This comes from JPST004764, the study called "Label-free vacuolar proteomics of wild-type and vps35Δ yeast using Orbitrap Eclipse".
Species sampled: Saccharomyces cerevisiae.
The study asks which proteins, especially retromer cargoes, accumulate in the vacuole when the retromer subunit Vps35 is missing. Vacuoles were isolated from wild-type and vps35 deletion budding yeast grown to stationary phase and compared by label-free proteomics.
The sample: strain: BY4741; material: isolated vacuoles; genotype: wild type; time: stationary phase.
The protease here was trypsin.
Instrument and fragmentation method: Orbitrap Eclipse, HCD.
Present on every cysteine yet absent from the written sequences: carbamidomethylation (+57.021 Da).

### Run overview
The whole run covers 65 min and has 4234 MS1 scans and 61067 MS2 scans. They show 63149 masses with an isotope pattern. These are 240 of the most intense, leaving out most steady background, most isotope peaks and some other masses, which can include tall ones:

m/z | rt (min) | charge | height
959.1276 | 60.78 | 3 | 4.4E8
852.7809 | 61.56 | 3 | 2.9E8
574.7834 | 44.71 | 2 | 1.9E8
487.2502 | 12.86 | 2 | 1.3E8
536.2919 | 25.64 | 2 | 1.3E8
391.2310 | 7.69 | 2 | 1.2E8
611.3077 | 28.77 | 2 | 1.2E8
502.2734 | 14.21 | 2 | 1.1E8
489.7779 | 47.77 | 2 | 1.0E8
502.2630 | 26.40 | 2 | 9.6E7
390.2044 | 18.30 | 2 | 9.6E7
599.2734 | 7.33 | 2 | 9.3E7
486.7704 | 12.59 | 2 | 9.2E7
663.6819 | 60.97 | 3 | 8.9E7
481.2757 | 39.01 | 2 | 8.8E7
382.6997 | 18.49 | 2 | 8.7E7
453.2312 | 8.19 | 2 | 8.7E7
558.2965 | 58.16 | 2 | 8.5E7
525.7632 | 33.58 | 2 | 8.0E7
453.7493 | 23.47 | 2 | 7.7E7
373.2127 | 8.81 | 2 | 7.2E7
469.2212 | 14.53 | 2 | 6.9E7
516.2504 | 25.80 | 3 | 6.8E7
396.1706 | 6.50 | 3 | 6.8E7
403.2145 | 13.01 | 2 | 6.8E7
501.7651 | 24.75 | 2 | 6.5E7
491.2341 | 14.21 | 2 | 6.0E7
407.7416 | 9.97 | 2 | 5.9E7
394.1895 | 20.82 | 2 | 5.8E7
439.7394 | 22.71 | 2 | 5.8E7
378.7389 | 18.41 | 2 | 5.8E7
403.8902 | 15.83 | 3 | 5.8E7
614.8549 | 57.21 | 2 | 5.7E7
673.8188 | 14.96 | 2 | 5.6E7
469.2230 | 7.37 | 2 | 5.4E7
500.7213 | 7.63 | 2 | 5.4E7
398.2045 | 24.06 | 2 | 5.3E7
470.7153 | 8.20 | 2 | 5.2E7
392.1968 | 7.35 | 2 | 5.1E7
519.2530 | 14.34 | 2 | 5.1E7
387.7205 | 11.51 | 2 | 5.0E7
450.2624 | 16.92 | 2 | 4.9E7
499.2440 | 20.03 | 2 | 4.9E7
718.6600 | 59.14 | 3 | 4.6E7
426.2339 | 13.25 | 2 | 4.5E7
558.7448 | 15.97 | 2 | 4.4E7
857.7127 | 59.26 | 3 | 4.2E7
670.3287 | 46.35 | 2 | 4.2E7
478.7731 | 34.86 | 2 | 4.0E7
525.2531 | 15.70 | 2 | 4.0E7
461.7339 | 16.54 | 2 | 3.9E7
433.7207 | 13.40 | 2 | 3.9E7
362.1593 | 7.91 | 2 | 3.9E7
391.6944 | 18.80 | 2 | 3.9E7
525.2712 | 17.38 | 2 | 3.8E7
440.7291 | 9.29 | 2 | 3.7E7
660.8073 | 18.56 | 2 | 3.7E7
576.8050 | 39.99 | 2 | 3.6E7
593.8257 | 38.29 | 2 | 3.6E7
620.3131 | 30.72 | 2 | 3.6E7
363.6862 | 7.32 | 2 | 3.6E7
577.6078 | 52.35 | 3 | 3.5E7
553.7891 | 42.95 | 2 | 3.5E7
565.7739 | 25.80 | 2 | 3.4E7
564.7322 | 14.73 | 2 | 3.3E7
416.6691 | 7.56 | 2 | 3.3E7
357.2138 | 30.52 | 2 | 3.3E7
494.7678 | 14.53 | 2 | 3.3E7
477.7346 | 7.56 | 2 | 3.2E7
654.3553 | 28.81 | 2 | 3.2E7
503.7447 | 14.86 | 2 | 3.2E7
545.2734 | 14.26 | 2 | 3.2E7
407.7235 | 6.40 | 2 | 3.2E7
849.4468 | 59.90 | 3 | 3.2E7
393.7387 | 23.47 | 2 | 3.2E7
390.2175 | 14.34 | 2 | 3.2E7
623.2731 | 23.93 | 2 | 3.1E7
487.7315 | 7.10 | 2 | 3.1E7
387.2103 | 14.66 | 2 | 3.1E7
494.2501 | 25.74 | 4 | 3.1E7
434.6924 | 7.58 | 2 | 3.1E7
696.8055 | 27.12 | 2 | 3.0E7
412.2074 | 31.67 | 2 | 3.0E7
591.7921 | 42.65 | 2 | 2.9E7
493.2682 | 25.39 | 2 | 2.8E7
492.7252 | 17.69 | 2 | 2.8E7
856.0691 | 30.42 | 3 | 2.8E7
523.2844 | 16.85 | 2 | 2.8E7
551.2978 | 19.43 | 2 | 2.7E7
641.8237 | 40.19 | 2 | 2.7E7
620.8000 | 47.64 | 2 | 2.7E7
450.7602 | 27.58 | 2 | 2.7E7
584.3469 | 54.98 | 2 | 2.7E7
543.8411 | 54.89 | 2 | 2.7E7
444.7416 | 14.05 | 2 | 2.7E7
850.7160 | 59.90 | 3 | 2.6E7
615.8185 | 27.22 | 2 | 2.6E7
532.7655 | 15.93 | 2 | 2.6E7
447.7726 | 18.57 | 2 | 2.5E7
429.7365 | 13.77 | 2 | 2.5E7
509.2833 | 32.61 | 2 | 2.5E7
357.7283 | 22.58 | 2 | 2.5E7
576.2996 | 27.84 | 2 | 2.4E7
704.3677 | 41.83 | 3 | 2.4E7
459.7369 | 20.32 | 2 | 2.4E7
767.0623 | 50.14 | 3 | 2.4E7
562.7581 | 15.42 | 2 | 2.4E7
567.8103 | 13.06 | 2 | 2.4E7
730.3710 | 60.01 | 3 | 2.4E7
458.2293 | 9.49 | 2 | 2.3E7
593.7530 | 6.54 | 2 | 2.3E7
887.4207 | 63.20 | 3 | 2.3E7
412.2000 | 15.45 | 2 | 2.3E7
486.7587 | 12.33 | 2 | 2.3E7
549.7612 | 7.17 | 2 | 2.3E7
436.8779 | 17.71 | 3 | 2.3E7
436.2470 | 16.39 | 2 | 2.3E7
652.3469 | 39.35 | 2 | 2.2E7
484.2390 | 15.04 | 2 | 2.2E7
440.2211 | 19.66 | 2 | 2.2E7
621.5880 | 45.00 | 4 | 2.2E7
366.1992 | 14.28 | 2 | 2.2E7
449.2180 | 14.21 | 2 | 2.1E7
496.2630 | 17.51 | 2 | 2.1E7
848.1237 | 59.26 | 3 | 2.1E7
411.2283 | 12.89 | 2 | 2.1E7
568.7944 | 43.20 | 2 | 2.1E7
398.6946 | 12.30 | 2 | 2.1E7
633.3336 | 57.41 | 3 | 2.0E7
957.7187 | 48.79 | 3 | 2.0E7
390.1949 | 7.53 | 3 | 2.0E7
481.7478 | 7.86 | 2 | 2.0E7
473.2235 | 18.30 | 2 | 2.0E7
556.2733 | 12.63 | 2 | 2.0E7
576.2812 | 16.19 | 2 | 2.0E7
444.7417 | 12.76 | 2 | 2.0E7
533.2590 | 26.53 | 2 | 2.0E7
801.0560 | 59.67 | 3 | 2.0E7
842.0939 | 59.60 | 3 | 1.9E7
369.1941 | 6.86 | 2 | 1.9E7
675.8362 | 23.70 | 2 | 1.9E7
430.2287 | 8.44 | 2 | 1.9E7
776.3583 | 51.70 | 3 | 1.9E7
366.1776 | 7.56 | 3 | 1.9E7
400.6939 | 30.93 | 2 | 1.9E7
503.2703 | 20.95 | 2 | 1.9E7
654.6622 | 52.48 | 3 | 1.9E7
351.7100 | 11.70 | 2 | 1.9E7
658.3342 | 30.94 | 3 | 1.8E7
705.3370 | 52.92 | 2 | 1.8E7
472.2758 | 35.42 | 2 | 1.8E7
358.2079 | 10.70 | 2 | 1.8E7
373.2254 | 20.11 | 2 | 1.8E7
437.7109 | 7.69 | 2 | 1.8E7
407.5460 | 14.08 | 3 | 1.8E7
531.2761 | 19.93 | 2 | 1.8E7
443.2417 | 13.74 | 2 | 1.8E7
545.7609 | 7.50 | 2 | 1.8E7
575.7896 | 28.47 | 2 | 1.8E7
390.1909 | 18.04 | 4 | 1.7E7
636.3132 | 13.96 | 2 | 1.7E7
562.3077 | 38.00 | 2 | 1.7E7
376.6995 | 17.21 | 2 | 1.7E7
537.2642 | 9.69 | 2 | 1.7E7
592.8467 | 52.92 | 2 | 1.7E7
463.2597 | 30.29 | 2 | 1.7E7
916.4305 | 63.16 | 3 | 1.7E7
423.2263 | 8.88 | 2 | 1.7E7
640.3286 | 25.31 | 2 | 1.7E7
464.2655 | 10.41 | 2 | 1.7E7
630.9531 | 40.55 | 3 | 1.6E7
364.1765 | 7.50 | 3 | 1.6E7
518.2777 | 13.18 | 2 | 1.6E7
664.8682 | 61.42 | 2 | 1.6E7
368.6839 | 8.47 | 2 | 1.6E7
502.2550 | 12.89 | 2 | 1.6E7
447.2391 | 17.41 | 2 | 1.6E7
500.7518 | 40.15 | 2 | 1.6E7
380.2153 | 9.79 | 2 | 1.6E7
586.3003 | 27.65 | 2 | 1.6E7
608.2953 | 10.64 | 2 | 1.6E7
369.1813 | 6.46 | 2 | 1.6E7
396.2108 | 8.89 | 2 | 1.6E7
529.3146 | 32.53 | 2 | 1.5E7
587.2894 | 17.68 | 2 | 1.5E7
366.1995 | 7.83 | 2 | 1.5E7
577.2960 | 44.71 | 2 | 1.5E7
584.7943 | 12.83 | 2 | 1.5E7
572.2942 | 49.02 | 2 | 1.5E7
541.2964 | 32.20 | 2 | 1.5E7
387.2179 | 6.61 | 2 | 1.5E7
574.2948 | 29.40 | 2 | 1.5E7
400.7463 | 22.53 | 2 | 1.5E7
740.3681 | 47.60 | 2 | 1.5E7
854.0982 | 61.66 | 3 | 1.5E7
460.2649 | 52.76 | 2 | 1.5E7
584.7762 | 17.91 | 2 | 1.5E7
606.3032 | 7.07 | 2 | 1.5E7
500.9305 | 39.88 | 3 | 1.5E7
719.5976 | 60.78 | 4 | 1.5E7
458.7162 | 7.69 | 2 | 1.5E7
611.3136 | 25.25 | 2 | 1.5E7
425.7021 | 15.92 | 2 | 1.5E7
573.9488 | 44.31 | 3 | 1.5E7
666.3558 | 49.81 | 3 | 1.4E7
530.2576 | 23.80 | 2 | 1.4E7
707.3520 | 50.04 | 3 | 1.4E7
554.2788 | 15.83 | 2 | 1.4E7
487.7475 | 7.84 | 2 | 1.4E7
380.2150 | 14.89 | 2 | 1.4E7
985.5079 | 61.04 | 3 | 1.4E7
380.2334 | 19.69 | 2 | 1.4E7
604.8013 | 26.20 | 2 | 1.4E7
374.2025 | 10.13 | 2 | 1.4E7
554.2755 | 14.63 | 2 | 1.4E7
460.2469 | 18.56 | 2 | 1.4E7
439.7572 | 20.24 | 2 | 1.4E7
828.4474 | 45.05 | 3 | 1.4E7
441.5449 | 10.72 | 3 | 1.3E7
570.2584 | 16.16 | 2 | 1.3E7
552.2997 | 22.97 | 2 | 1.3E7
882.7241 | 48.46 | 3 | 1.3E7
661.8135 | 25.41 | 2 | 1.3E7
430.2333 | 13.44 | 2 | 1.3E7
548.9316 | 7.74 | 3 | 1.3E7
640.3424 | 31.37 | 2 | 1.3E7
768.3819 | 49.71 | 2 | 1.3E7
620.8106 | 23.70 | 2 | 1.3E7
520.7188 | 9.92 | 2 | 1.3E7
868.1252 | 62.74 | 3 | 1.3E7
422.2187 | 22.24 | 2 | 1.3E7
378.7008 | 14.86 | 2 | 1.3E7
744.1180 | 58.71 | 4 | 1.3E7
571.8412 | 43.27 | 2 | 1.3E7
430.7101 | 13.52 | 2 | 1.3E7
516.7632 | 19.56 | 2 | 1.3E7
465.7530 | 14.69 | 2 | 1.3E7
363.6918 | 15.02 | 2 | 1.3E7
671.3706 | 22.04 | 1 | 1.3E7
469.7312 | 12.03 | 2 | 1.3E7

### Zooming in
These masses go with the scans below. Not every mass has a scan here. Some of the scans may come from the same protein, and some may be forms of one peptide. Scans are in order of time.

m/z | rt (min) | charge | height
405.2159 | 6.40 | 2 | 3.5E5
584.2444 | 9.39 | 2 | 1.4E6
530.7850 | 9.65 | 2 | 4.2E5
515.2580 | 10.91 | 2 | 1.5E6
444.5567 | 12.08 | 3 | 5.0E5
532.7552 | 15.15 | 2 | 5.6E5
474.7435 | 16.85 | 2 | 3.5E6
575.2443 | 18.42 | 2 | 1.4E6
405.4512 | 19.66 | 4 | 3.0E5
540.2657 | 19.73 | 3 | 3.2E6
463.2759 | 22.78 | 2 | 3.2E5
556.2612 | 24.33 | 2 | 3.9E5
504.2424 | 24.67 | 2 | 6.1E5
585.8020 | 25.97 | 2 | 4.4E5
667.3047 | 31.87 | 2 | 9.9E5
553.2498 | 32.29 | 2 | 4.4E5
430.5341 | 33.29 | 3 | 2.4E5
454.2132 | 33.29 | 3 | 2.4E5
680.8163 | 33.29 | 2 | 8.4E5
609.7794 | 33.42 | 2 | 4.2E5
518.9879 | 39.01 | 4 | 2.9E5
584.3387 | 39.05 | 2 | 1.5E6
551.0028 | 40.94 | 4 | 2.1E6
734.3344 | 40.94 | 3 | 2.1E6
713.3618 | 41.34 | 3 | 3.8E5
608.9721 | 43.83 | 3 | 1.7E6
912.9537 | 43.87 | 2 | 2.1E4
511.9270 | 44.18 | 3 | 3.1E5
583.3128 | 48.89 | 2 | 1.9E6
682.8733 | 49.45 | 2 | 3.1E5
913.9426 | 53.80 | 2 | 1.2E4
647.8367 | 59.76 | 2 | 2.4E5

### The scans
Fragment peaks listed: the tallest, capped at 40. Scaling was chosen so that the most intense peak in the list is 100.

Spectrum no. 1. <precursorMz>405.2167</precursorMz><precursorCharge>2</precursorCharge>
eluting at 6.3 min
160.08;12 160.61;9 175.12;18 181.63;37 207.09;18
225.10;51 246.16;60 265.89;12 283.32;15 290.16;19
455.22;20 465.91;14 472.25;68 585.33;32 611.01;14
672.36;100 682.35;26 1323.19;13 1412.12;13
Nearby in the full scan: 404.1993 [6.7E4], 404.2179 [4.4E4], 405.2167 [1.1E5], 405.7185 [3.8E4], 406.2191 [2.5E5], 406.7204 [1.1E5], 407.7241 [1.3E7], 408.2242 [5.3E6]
Sequences that fit:
1. HSLPEAR, 99%
Fragment matches: y1 +R 175.12, y2 +A 246.16, y4 +PE 472.25, y5 +L 585.33, y6 +S 672.36, b2 +HS 225.10, y4-NH3 455.22, b2-H2O 207.09

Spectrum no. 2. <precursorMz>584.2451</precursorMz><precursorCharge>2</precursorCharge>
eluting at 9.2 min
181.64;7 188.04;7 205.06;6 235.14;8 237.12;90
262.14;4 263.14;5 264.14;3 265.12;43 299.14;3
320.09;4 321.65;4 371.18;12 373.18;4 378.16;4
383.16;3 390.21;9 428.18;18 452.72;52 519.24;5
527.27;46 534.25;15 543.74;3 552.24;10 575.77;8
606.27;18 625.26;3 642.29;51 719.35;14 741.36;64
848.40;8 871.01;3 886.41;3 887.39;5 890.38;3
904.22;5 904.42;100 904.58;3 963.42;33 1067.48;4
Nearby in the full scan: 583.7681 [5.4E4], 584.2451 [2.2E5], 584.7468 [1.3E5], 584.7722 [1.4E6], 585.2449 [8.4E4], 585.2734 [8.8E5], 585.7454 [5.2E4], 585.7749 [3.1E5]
Sequences that fit:
1. GM[+15.9949]DELSEQDK, 90%
Fragment matches: y2 +DK 262.14, y4 +EQ 519.24, y5 +S 606.27, y6 +L 719.35, y7 +E 848.40, y8 +D 963.42, b2 +GM[+15.9949] 205.06, b3 +D 320.09, y3-NH3 373.18, parent-CH4SO²⁺ 552.24

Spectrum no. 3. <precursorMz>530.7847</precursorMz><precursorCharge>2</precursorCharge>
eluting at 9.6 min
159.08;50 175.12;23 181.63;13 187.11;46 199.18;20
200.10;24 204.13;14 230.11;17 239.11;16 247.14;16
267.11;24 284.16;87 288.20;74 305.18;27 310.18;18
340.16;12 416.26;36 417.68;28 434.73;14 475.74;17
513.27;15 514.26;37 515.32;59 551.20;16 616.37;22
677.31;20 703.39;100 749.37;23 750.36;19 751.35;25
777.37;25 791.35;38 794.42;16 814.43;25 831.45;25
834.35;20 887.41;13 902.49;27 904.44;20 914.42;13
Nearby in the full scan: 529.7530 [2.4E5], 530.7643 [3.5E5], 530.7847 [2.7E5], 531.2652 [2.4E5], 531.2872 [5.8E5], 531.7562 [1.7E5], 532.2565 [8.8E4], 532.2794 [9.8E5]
Sequences that fit:
1. SAAQSTPITGK, 99%
Fragment matches: y2 +GK 204.13, y3 +T 305.18, y5 +PI 515.32, y6 +T 616.37, y7 +S 703.39, y8 +Q 831.45, y9 +A 902.49, b2 +SA 159.08, b3 +A 230.11, y2-NH3 187.11, y8-NH3 814.43, b4-H2O 340.16

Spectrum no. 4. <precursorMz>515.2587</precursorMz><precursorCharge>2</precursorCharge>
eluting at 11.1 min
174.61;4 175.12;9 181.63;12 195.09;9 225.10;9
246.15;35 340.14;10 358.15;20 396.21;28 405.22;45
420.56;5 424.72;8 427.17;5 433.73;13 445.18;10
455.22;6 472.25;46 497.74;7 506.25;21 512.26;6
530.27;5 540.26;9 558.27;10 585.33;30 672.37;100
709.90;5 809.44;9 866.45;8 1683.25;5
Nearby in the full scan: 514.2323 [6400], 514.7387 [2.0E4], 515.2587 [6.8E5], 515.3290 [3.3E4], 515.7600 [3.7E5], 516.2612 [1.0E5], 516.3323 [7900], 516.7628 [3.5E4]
Relative to scan 1, this peptide measures about 220.08 Da heavier. Recurring here: that scan's y1, y2, y4, y5 and y6. Moved by the same mass: scan 1's b2 to 445.18 (b4 here).
Sequences that fit:
1. YGHSLPEAR, 99%
Fragment matches: y1 +R 175.12, y2 +A 246.15, y4 +PE 472.25, y5 +L 585.33, y6 +S 672.37, y7 +H 809.44, y7²⁺ 405.22, y8 +G 866.45, y8²⁺ 433.73, b3 +YGH 358.15, b4 +S 445.18, b5 +L 558.27, y4-NH3 455.22, y7-H2O²⁺ 396.21, y8-H2O²⁺ 424.72, b3-H2O 340.14, b4-H2O 427.17, b5-H2O 540.26, a5 530.27, parent-H2O²⁺ 506.25, internal GH 195.09, internal HS 225.10

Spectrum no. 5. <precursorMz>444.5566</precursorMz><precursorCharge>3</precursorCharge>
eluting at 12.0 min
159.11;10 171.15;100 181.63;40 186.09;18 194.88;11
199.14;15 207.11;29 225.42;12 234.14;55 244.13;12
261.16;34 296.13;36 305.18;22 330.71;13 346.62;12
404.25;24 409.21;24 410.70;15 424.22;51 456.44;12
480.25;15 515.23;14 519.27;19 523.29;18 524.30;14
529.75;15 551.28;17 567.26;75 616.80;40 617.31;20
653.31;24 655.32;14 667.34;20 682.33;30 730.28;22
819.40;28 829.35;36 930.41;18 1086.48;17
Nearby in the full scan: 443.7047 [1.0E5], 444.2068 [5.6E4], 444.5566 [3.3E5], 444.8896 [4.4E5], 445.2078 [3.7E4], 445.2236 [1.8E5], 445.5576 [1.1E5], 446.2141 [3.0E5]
Sequences that fit:
1. VVGQEHYDVASK, 99%
Fragment matches: y2 +SK 234.14, y3 +A 305.18, y4 +V 404.25, y5 +D 519.27, y6 +Y 682.33, y7 +H 819.40, y10²⁺ +GQE 567.26, y11²⁺ +V 616.80, b2 +VV 199.14, y9-H2O²⁺ 529.75, a2 171.15, internal GQ 186.09

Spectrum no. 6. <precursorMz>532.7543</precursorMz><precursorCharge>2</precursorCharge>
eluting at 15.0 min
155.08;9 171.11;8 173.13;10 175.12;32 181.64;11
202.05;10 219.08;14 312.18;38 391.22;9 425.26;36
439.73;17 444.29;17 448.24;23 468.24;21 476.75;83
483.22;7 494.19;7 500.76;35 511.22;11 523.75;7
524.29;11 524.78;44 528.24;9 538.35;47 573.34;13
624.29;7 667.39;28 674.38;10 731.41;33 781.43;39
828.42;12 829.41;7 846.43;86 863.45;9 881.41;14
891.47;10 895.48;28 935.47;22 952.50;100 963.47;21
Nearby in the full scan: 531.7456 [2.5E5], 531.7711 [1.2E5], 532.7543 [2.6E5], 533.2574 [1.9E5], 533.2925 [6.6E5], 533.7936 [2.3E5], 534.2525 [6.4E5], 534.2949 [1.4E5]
Sequences that fit:
1. AM[+15.9949]DGTEGLVR, 99%
Fragment matches: y1 +R 175.12, y4 +GLV 444.29, y5 +E 573.34, y6 +T 674.38, y7 +G 731.41, y8 +D 846.43, b2 +AM[+15.9949] 219.08, y8-H2O 828.42, y8-NH3 829.41, b2-CH4SO 155.08, parent-CH4SO²⁺ 500.76, parent-H2O²⁺ 523.75

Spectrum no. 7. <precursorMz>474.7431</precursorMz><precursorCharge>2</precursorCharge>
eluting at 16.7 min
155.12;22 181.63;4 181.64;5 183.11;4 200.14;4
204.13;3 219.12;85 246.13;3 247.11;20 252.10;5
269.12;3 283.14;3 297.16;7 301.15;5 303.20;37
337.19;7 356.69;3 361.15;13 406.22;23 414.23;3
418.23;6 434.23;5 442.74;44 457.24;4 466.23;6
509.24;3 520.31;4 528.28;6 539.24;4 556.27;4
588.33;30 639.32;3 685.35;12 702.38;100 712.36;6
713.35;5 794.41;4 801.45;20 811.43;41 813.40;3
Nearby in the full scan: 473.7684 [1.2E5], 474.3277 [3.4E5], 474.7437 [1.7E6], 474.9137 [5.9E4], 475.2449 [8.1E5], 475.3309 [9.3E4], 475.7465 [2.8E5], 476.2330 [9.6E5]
Sequences that fit:
1. M[+15.9949]VNLGDGVK, 99%
Fragment matches: y3 +GVK 303.20, y4 +D 418.23, y6 +LG 588.33, y7 +N 702.38, y8 +V 801.45, b2 +M[+15.9949]V 247.11, b3 +N 361.15, y5-H2O 457.24, y7-NH3 685.35, b2-CH4SO 183.11, b3-CH4SO 297.16, a2 219.12, parent-CH4SO²⁺ 442.74, parent-NH3²⁺ 466.23

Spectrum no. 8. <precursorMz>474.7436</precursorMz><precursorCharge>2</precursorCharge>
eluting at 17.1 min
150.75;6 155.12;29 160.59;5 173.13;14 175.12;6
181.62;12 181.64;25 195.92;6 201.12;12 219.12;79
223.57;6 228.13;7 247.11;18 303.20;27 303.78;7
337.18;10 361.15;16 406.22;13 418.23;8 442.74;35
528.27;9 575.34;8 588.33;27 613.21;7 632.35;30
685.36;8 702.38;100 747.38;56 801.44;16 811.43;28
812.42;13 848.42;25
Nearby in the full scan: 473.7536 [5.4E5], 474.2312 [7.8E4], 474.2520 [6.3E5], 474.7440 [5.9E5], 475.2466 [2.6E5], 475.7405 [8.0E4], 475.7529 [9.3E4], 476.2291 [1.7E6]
The same precursor as scan 7 and at about the same time. The peaks in common include that scan's b2, b3, y3, y4, y6, y7 and y8.
Sequences that fit:
1. M[+15.9949]VNLGDGVK, 99%
Fragment matches: y3 +GVK 303.20, y4 +D 418.23, y6 +LG 588.33, y7 +N 702.38, y8 +V 801.44, b2 +M[+15.9949]V 247.11, b3 +N 361.15, a2 219.12, parent-CH4SO²⁺ 442.74, internal NL 228.13

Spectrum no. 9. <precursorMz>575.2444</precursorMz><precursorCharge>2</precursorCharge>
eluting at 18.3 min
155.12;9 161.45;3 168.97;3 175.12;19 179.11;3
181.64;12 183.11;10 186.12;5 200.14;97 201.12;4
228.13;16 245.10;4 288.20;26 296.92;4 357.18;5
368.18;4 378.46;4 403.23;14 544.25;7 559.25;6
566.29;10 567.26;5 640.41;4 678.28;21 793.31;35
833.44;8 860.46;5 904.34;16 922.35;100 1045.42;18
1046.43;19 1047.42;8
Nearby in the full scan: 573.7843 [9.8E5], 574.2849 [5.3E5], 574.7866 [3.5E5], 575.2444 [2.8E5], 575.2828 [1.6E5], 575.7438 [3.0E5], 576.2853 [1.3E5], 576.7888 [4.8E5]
Sequences that fit:
1. NIEDCDLDR, 99%
Fragment matches: y1 +R 175.12, y3 +LD 403.23, y5 +CD 678.28, y6 +D 793.31, y7 +E 922.35, b2 +NI 228.13, b3 +E 357.18, y7-H2O 904.34, a2 200.14

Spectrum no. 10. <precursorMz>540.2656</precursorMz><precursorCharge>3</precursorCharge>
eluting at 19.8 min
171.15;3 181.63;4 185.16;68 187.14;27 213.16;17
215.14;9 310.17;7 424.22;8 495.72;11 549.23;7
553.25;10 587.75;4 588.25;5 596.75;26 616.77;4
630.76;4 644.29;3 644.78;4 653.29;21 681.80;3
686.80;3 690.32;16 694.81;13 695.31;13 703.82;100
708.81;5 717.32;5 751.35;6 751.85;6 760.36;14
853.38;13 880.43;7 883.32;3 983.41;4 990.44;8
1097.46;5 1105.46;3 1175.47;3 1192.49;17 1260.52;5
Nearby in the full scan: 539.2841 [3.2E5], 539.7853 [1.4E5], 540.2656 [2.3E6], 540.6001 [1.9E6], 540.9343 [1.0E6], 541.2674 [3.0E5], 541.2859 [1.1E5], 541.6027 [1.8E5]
Sequences that fit:
1. VITLSDHYHENYK, 99%
Fragment matches: y2 +YK 310.17, y3 +N 424.22, y5 +HE 690.32, y6 +Y 853.38, y7 +H 990.44, y7²⁺ 495.72, y8 +D 1105.46, y9 +S 1192.49, y9²⁺ 596.75, y10²⁺ +L 653.29, y11²⁺ +T 703.82, y12²⁺ +I 760.36, b2 +VI 213.16, y9-NH3 1175.47, y9-H2O²⁺ 587.75, y10-H2O²⁺ 644.29, y10-NH3²⁺ 644.78, y11-H2O²⁺ 694.81, y11-NH3²⁺ 695.31, y12-H2O²⁺ 751.35, a2 185.16, internal IT-CO 187.14, internal IT 215.14, y9-H2O²⁺+i 588.25, y12-H2O²⁺+i 751.85

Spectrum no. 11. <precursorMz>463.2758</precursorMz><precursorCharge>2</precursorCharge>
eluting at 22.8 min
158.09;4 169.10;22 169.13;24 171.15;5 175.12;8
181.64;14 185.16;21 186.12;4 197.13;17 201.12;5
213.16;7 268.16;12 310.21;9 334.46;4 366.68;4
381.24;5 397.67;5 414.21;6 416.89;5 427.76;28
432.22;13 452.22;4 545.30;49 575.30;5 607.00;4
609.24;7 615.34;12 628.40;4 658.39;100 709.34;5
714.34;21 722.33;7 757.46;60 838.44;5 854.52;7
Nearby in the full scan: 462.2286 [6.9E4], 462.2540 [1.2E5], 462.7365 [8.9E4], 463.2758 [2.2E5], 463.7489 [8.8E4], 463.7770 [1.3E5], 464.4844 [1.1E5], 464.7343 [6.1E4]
Sequences that fit:
1. APVLLQER, 99%
Fragment matches: y1 +R 175.12, y3 +QE 432.22, y4 +L 545.30, y5 +L 658.39, y6 +V 757.46, y7 +P 854.52, y7²⁺ 427.76, b2 +AP 169.10, b3 +V 268.16, b4 +L 381.24, y1-NH3 158.09, y3-H2O 414.21, internal PV-CO 169.13, internal VL-CO 185.16, internal PV 197.13, internal VL 213.16, internal PVL 310.21

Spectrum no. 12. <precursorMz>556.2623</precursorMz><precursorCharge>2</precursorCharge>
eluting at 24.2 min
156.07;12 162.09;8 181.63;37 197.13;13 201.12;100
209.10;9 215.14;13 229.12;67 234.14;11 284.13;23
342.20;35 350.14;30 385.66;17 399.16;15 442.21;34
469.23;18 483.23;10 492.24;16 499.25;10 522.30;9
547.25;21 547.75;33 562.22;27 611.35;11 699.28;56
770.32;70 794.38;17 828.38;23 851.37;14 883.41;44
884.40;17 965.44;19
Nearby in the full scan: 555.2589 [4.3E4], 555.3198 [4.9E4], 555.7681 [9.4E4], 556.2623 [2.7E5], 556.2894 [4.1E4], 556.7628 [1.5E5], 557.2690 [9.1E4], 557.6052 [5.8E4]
Sequences that fit:
1. DLLAHYDHQ, 99%
Fragment matches: y2 +HQ 284.13, y3 +D 399.16, y4 +Y 562.22, y5 +H 699.28, y5²⁺ 350.14, y6 +A 770.32, y6²⁺ 385.66, y7 +L 883.41, y7²⁺ 442.21, b2 +DL 229.12, b3 +L 342.20, b7 828.38, b8 +H 965.44, b8²⁺ 483.23, a2 201.12, parent-H2O²⁺ 547.25, parent-NH3²⁺ 547.75, internal AH 209.10

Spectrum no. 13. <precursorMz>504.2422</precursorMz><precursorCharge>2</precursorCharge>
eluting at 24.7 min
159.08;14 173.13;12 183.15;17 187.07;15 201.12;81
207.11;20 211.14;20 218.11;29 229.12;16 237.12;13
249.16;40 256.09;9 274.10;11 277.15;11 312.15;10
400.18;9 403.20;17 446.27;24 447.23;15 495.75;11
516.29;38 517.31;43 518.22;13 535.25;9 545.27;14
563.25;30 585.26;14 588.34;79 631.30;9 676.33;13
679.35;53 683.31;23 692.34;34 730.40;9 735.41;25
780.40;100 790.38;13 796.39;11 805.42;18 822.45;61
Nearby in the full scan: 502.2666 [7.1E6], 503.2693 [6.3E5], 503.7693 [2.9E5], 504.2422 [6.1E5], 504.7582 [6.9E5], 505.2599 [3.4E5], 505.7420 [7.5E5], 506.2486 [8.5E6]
Sequences that fit:
1. IYGDNINAQ, 55%
Fragment matches: y2 +AQ 218.11, b2 +IY 277.15, b5 +GDN 563.25, b6 +I 676.33, b7 +N 790.38, a2 249.16

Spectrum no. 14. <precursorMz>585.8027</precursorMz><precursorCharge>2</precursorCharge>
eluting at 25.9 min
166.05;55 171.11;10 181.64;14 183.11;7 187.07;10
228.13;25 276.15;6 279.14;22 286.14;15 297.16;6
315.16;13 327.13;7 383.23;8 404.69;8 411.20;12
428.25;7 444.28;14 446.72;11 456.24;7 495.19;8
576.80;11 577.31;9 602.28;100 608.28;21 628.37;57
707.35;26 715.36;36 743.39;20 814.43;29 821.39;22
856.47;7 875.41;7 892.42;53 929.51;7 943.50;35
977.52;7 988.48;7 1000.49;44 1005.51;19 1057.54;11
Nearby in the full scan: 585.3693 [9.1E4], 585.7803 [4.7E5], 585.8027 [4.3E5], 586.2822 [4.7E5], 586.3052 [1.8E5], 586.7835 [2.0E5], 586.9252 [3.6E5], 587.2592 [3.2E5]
Sequences that fit:
1. GIGEVIPNDEK, 99%
Fragment matches: y2 +EK 276.15, y5 +PND 602.28, y6 +I 715.36, y7 +V 814.43, y9 +GE 1000.49, b2 +GI 171.11, b3 +G 228.13, b5 +EV 456.24, a5 428.25, internal GEV 286.14, internal PND 327.13

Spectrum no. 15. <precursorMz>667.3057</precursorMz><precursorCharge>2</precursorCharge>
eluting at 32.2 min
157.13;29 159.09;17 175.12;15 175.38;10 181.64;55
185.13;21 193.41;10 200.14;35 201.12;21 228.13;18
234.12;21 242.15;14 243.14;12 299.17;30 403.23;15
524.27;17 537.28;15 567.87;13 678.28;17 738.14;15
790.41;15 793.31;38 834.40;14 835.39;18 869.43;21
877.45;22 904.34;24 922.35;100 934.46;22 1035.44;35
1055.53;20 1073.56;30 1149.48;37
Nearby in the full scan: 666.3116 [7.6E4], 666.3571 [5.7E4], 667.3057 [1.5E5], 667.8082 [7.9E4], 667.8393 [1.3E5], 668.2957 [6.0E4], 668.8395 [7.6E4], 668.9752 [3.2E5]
Relative to scan 9, the neutral mass is about 184.12 Da heavier. Shared peaks include that scan's y1, y3, y5, y6 and y7.
Sequences that fit:
1. ALNIEDCDLDR, 99%
Fragment matches: y1 +R 175.12, y3 +LD 403.23, y5 +CD 678.28, y6 +D 793.31, y7 +E 922.35, y8 +I 1035.44, y9 +N 1149.48, b2 +AL 185.13, b3 +N 299.17, y7-H2O 904.34, b5-NH3 524.27, a2 157.13, internal LN-CO 200.14, internal LN 228.13, internal IE 243.14

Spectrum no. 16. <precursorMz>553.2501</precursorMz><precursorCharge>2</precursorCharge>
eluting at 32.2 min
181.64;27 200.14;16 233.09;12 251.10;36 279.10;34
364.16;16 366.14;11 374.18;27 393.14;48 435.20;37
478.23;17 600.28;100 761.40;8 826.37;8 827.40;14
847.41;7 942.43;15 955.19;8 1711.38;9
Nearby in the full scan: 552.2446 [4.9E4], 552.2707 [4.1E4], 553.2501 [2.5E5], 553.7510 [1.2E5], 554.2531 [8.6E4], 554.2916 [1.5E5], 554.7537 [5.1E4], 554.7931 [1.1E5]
Sequences that fit:
1. YDNIPEHAF, 99%
Fragment matches: y3 +HAF 374.18, y5 +PE 600.28, y7 +NI 827.40, y8 +D 942.43, b2 +YD 279.10, b3 +N 393.14, b7²⁺ 435.20, a2 251.10, internal PEH 364.16

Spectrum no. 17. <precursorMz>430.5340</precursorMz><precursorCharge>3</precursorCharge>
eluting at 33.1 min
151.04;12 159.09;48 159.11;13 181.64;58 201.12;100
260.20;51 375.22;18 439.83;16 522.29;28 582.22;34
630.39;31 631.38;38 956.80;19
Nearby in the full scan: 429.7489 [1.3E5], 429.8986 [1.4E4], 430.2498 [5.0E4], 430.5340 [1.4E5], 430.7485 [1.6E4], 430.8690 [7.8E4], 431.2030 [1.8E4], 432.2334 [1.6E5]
Sequences that fit:
1. AGHSNDWFDLK, 90%
Fragment matches: y2 +LK 260.20, y3 +D 375.22, y4 +F 522.29, b6 582.22, W immonium 159.09

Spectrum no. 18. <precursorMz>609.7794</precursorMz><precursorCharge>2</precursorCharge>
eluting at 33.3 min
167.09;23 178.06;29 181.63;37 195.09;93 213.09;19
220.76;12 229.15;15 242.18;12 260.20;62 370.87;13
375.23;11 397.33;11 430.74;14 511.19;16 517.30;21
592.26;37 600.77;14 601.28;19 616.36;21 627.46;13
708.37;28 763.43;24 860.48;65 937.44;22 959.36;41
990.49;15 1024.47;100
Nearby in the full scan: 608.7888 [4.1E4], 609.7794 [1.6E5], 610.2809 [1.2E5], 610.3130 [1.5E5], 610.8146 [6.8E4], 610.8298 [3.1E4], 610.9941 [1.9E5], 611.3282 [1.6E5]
Compared with scan 17, the neutral mass is about 71.04 Da lighter. The peaks in common include that scan's y2 and y3. Shifted by that mass: scan 17's b6 to 511.19 (b5 here).
Sequences that fit:
1. GHSNDWFDLK, 99%
Fragment matches: y2 +LK 260.20, y3 +D 375.23, y5 +WF 708.37, y7 +ND 937.44, y8 +S 1024.47, b2 +GH 195.09, b5 +SND 511.19, b8 +WFD 959.36, a2 167.09, parent-H2O²⁺ 600.77

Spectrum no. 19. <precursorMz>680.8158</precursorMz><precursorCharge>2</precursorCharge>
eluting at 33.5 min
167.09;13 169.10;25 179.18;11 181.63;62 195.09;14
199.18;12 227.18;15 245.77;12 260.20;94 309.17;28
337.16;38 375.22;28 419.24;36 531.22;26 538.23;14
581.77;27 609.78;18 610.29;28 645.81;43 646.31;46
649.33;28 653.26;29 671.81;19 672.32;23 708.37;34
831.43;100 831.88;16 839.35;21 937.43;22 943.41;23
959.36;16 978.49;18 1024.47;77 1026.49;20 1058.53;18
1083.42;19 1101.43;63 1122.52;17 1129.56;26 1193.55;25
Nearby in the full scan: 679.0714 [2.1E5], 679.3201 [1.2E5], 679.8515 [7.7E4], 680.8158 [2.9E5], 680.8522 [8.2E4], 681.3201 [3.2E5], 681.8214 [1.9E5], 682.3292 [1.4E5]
Compared with scan 17, the neutral mass is about 71.04 Da heavier. The two peak together, so the shorter may have broken off the longer in the ion source. Recurring here: that scan's y2 and y3. Shifted by that mass: that scan's b6 to 653.26 (b7 here).
Sequences that fit:
1. AAGHSNDWFDLK, 99%
Fragment matches: y2 +LK 260.20, y3 +D 375.22, y5 +WF 708.37, y7 +ND 937.43, y8 +S 1024.47, y10²⁺ +GH 609.78, b4 337.16, b6 +SN 538.23, b7 +D 653.26, b8 +W 839.35, b10 +FD 1101.43, b10-H2O 1083.42, a4 309.17, parent-H2O²⁺ 671.81, internal GH-CO 167.09, internal GH 195.09, parent-H2O²⁺+i 672.32

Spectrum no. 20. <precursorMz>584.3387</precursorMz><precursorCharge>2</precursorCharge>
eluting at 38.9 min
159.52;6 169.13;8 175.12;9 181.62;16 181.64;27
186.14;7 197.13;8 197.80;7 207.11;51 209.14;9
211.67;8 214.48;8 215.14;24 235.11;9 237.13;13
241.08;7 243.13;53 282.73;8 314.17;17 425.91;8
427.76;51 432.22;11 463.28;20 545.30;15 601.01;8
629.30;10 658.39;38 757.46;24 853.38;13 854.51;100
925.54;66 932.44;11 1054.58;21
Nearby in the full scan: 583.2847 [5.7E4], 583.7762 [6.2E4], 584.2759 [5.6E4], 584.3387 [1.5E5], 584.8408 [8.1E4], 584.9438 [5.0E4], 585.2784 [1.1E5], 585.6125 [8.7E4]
Against scan 11, this peptide measures about 242.13 Da heavier. The peaks in common include that scan's y1, y3, y4, y5, y6, y7 and y7²⁺.
Sequences that fit:
1. IEAPVLLQER, 99%
Fragment matches: y1 +R 175.12, y3 +QE 432.22, y4 +L 545.30, y5 +L 658.39, y6 +V 757.46, y7 +P 854.51, y7²⁺ 427.76, y8 +A 925.54, y8²⁺ 463.28, y9 +E 1054.58, b2 +IE 243.13, b3 +A 314.17, a2 215.14, internal PV-CO 169.13, internal PV 197.13

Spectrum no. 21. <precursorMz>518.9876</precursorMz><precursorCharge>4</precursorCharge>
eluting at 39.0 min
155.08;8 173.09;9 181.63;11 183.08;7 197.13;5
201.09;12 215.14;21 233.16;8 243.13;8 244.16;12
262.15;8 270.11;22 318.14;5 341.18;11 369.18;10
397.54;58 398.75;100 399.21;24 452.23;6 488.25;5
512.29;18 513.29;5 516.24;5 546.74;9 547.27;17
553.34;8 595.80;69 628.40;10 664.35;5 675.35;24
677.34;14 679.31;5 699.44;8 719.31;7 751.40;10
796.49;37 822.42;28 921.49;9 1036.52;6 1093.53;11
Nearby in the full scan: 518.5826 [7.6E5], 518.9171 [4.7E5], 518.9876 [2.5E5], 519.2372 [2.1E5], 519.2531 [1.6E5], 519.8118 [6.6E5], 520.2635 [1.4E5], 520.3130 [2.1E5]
Sequences that fit:
1. FIIHDPEEPFEYDHER, 45%
Fragment matches: y5 719.31, y8²⁺ +PFE 546.74, a2 233.16

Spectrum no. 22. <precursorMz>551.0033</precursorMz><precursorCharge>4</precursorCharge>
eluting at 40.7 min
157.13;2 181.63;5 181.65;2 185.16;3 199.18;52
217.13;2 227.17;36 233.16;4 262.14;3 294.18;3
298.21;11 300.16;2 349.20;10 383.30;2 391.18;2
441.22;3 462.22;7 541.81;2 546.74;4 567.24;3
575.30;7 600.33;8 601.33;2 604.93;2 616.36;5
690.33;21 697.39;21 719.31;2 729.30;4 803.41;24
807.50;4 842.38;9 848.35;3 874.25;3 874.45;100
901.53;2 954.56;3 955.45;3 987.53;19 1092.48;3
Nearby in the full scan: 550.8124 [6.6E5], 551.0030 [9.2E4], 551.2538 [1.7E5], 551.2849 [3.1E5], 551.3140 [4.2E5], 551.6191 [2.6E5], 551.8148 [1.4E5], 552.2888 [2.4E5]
Sequences that fit:
1. GAFIIHDPEEPFEYDHER, 90%
Fragment matches: y3 +HER 441.22, y5 +YD 719.31, y6 +E 848.35, y8 +PF 1092.48, y8²⁺ 546.74, y13³⁺ 567.24, y14³⁺ +I 604.93
Further peaks fit a co-eluting peptide: ILAIDIAEDK (2+, m/z 550.81): b2 227.17, y2 262.14, b3 298.21, y3 391.18, y4 462.22, y5 575.30, y6 690.33, y7 803.41, y8 874.45, y9 987.53

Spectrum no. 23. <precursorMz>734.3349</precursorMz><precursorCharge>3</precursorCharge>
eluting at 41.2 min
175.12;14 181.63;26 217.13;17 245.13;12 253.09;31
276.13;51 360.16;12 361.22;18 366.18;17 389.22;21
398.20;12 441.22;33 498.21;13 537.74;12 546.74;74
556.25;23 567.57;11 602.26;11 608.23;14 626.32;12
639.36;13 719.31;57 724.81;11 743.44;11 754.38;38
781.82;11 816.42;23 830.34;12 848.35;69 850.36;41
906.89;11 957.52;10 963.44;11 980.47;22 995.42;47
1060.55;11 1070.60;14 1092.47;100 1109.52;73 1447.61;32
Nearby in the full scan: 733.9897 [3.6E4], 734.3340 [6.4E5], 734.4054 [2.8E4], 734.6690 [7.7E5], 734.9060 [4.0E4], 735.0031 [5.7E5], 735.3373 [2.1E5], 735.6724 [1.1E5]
Same neutral mass as scan 22, in a different charge state and at about the same time. Recurring here: that scan's y3, y5, y6, y8 and y8²⁺.
Sequences that fit:
1. GAFIIHDPEEPFEYDHER, 99%
Fragment matches: y1 +R 175.12, y3 +HE 441.22, y4 +D 556.25, y5 +Y 719.31, y5²⁺ 360.16, y6 +E 848.35, y7 +F 995.42, y7²⁺ 498.21, y8 +P 1092.47, y8²⁺ 546.74, y11 +PEE 1447.61, y12²⁺ +D 781.82, y13²⁺ +H 850.36, y14²⁺ +I 906.89, y15²⁺ +I 963.44, b3 +GAF 276.13, b4 +I 389.22, b6 +IH 639.36, b7 +D 754.38, b9 +PE 980.47, b10 +E 1109.52, y6-H2O 830.34, y8-H2O²⁺ 537.74, y9-H2O²⁺ 602.26, a4 361.22, internal PF-CO 217.13, internal PF 245.13, internal HD 253.09, internal IHD 366.18

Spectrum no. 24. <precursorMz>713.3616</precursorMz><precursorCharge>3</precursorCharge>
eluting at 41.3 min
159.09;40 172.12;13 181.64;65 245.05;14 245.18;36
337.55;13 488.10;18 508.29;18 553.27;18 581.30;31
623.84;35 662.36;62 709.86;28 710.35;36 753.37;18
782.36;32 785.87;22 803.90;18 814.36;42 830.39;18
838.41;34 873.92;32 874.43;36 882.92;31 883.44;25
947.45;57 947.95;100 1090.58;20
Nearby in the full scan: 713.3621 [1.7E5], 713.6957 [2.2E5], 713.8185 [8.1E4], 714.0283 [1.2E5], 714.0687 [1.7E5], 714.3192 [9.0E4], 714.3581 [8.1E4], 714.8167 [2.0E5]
Sequences that fit:
1. KPIHADPPSFAEQSTSAEIL, 90%
Fragment matches: y2 +IL 245.18, b6 662.36, b10 1090.58, b11²⁺ +A 581.30, b13²⁺ +EQ 709.86, b14²⁺ +S 753.37, b15²⁺ +T 803.90, b17²⁺ +SA 882.92, b18²⁺ +E 947.45, y18-H2O²⁺ 947.95, b16-H2O²⁺ 838.41, b17-H2O²⁺ 873.92, b17-NH3²⁺ 874.43

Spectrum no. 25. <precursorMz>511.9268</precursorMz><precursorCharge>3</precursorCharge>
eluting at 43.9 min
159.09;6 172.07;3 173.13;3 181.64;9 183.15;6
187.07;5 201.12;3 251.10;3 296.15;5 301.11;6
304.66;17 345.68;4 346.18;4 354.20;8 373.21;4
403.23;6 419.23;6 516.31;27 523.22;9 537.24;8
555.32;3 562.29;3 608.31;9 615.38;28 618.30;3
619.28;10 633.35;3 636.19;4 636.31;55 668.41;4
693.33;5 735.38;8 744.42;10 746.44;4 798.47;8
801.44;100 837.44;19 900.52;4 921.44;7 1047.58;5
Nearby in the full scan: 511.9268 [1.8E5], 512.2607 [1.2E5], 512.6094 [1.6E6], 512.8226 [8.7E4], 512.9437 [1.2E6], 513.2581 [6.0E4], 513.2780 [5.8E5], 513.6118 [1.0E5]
Sequences that fit:
1. NGEWPLPDIHVEK, 65%
Fragment matches: y7 837.44, y7²⁺ 419.23, y9 +PL 1047.58, b2 +NG 172.07, b3 +E 301.11, W immonium 159.09

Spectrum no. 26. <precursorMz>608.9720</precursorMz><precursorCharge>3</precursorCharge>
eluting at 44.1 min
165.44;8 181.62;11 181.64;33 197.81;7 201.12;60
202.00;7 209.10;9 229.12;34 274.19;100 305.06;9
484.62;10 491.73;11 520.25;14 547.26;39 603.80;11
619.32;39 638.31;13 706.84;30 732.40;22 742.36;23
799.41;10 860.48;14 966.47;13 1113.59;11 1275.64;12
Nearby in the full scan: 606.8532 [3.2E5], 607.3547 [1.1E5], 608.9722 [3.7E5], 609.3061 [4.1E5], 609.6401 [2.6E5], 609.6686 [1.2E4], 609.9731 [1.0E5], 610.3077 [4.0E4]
Against scan 12, the neutral mass is about 713.38 Da heavier. Recurring here: that scan's b2. Moved by the same mass, divided by the ion's charge: that scan's y5²⁺ to 706.84 (y11²⁺ here), y6²⁺ to 742.36 (y12²⁺ here).
Sequences that fit:
1. DLLAHYDHQIVMDVR, 99%
Fragment matches: y2 +VR 274.19, y4 +MD 520.25, y5 +V 619.32, y6 +I 732.40, y7 +Q 860.48, y10 +YDH 1275.64, y10²⁺ 638.31, y11²⁺ +H 706.84, y12²⁺ +A 742.36, b2 +DL 229.12, b9²⁺ 547.26, b10²⁺ +I 603.80, a2 201.12, internal AH 209.10

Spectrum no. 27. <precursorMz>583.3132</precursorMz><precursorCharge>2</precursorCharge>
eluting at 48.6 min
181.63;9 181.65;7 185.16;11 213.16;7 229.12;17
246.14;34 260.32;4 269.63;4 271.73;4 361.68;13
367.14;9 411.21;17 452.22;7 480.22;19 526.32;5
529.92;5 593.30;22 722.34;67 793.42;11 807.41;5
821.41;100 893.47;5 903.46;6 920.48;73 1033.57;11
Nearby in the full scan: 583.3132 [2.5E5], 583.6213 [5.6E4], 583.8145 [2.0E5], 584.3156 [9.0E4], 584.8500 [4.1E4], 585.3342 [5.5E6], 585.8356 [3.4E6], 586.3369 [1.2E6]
Sequences that fit:
1. HNDIIEVVLN, 99%
Fragment matches: y2 +LN 246.14, b3 +HND 367.14, b4 +I 480.22, b5 +I 593.30, b6 +E 722.34, b6²⁺ 361.68, b7 +V 821.41, b7²⁺ 411.21, b8 +V 920.48, b9 +L 1033.57, y2-NH3 229.12, b8-NH3 903.46, a4 452.22, a7 793.42, internal VL-CO 185.16, internal VL 213.16

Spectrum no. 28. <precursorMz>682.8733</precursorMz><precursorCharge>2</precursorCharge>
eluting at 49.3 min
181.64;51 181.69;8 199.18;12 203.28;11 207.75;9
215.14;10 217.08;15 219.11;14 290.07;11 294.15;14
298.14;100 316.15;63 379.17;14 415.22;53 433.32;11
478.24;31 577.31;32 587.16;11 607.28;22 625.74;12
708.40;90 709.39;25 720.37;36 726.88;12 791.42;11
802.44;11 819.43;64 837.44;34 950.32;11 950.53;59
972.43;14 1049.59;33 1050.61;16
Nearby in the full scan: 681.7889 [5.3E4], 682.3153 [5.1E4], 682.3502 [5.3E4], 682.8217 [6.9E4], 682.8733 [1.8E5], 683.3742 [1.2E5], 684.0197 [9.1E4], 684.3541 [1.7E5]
Sequences that fit:
1. DTVVLEPSGHVVL, 90%
Fragment matches: y7 708.40, y8 +E 837.44, y9 +L 950.53, y10 +V 1049.59, b2 +DT 217.08, b3 +V 316.15, b4 +V 415.22, y8-H2O 819.43, b3-H2O 298.14, internal PSGH 379.17, internal PSGHV 478.24, internal PSGHVV 577.31

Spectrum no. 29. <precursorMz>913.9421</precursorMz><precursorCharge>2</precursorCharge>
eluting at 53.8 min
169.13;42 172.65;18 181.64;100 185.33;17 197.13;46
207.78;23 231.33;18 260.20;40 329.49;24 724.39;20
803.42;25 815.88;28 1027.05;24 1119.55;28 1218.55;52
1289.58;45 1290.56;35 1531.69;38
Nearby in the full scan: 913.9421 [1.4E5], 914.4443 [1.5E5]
Sequences that fit:
1. PVVGNAAGHSNDWFDLK, 90%
Fragment matches: y2 +LK 260.20, y10 1218.55, y11 +A 1289.58, y14 +GNA 1531.69, y15²⁺ +V 815.88, b2 +PV 197.13, b9 803.42, a2 169.13

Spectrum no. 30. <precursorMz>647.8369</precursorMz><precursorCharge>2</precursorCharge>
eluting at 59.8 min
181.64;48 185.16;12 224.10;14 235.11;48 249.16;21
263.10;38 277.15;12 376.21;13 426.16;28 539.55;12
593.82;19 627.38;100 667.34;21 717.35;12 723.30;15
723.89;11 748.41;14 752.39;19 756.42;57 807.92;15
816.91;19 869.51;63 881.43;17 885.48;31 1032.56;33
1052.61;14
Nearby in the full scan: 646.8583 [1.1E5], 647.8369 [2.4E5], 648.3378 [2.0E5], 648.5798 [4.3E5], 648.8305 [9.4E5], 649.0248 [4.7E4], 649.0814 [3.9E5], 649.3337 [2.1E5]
Sequences that fit:
1. DFYLEPLIER, 85%
Fragment matches: y5 627.38, y6 +E 756.42, y7 +L 869.51, y8 +Y 1032.56, b2 +DF 263.10, b3 +Y 426.16, a2 235.11, internal YL-CO 249.16, internal YL 277.15

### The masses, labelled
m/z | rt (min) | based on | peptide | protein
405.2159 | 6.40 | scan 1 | HSLPEAR | FET5
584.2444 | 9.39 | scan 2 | GM[+15.9949]DELSEQDK | ATP2
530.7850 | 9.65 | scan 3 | SAAQSTPITGK | ATP2
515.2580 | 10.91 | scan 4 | YGHSLPEAR | FET5
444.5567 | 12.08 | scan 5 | VVGQEHYDVASK | ATP2
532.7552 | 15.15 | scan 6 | AM[+15.9949]DGTEGLVR | ATP2
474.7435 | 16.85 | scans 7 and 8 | M[+15.9949]VNLGDGVK | FET5
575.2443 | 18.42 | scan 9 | NIEDCDLDR | FET5
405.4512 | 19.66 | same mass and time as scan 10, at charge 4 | VITLSDHYHENYK | FET5
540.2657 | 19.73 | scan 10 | VITLSDHYHENYK | FET5
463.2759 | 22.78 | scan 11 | APVLLQER | FET5
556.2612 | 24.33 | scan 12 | DLLAHYDHQ | FET5
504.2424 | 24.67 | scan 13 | IYGDNINAQ (uncertain) | FET5, if the peptide is right
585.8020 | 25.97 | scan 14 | GIGEVIPNDEK | FET5
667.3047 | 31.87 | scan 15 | ALNIEDCDLDR | FET5
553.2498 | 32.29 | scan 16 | YDNIPEHAF | ATP2
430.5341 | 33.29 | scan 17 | AGHSNDWFDLK | FET5
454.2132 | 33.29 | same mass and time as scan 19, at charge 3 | AAGHSNDWFDLK | FET5
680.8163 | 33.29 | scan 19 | AAGHSNDWFDLK | FET5
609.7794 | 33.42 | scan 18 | GHSNDWFDLK | FET5
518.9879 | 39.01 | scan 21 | FIIHDPEEPFEYDHER (only a guess) | FET5, if the peptide is right
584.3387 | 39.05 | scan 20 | IEAPVLLQER | FET5
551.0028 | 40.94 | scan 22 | GAFIIHDPEEPFEYDHER | FET5
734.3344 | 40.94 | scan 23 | GAFIIHDPEEPFEYDHER | FET5
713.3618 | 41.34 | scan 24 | KPIHADPPSFAEQSTSAEIL | ATP2
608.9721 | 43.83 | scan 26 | DLLAHYDHQIVMDVR | FET5
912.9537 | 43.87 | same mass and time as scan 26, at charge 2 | DLLAHYDHQIVMDVR | FET5
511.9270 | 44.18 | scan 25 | NGEWPLPDIHVEK (uncertain) | FET5, if the peptide is right
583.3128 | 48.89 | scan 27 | HNDIIEVVLN | FET5
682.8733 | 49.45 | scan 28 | DTVVLEPSGHVVL | FET5
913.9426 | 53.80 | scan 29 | PVVGNAAGHSNDWFDLK | FET5
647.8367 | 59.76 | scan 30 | DFYLEPLIER | FET5

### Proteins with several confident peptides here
- Scans 1, 4, 7, 8, 9, 10, 11, 12, 14, 15, 17, 18, 19, 20, 22, 23, 26, 27, 28, 29 and 30: 19 peptides of Iron transport multicopper oxidase FET5 (FET5, P43561). These scans cover residues 141-171, 302-321, 325-358, 402-411, 471-483, 512-521, 538-554 and 593-603 of its 622 residues. Scans 13, 21 and 25 may belong here too.
- Scans 2, 3, 5, 6, 16 and 24: 6 peptides of ATP synthase subunit beta, mitochondrial (ATP2, P00830). These scans cover residues 35-45, 96-105, 148-167, 395-406, 425-434 and 482-490 of its 511 residues.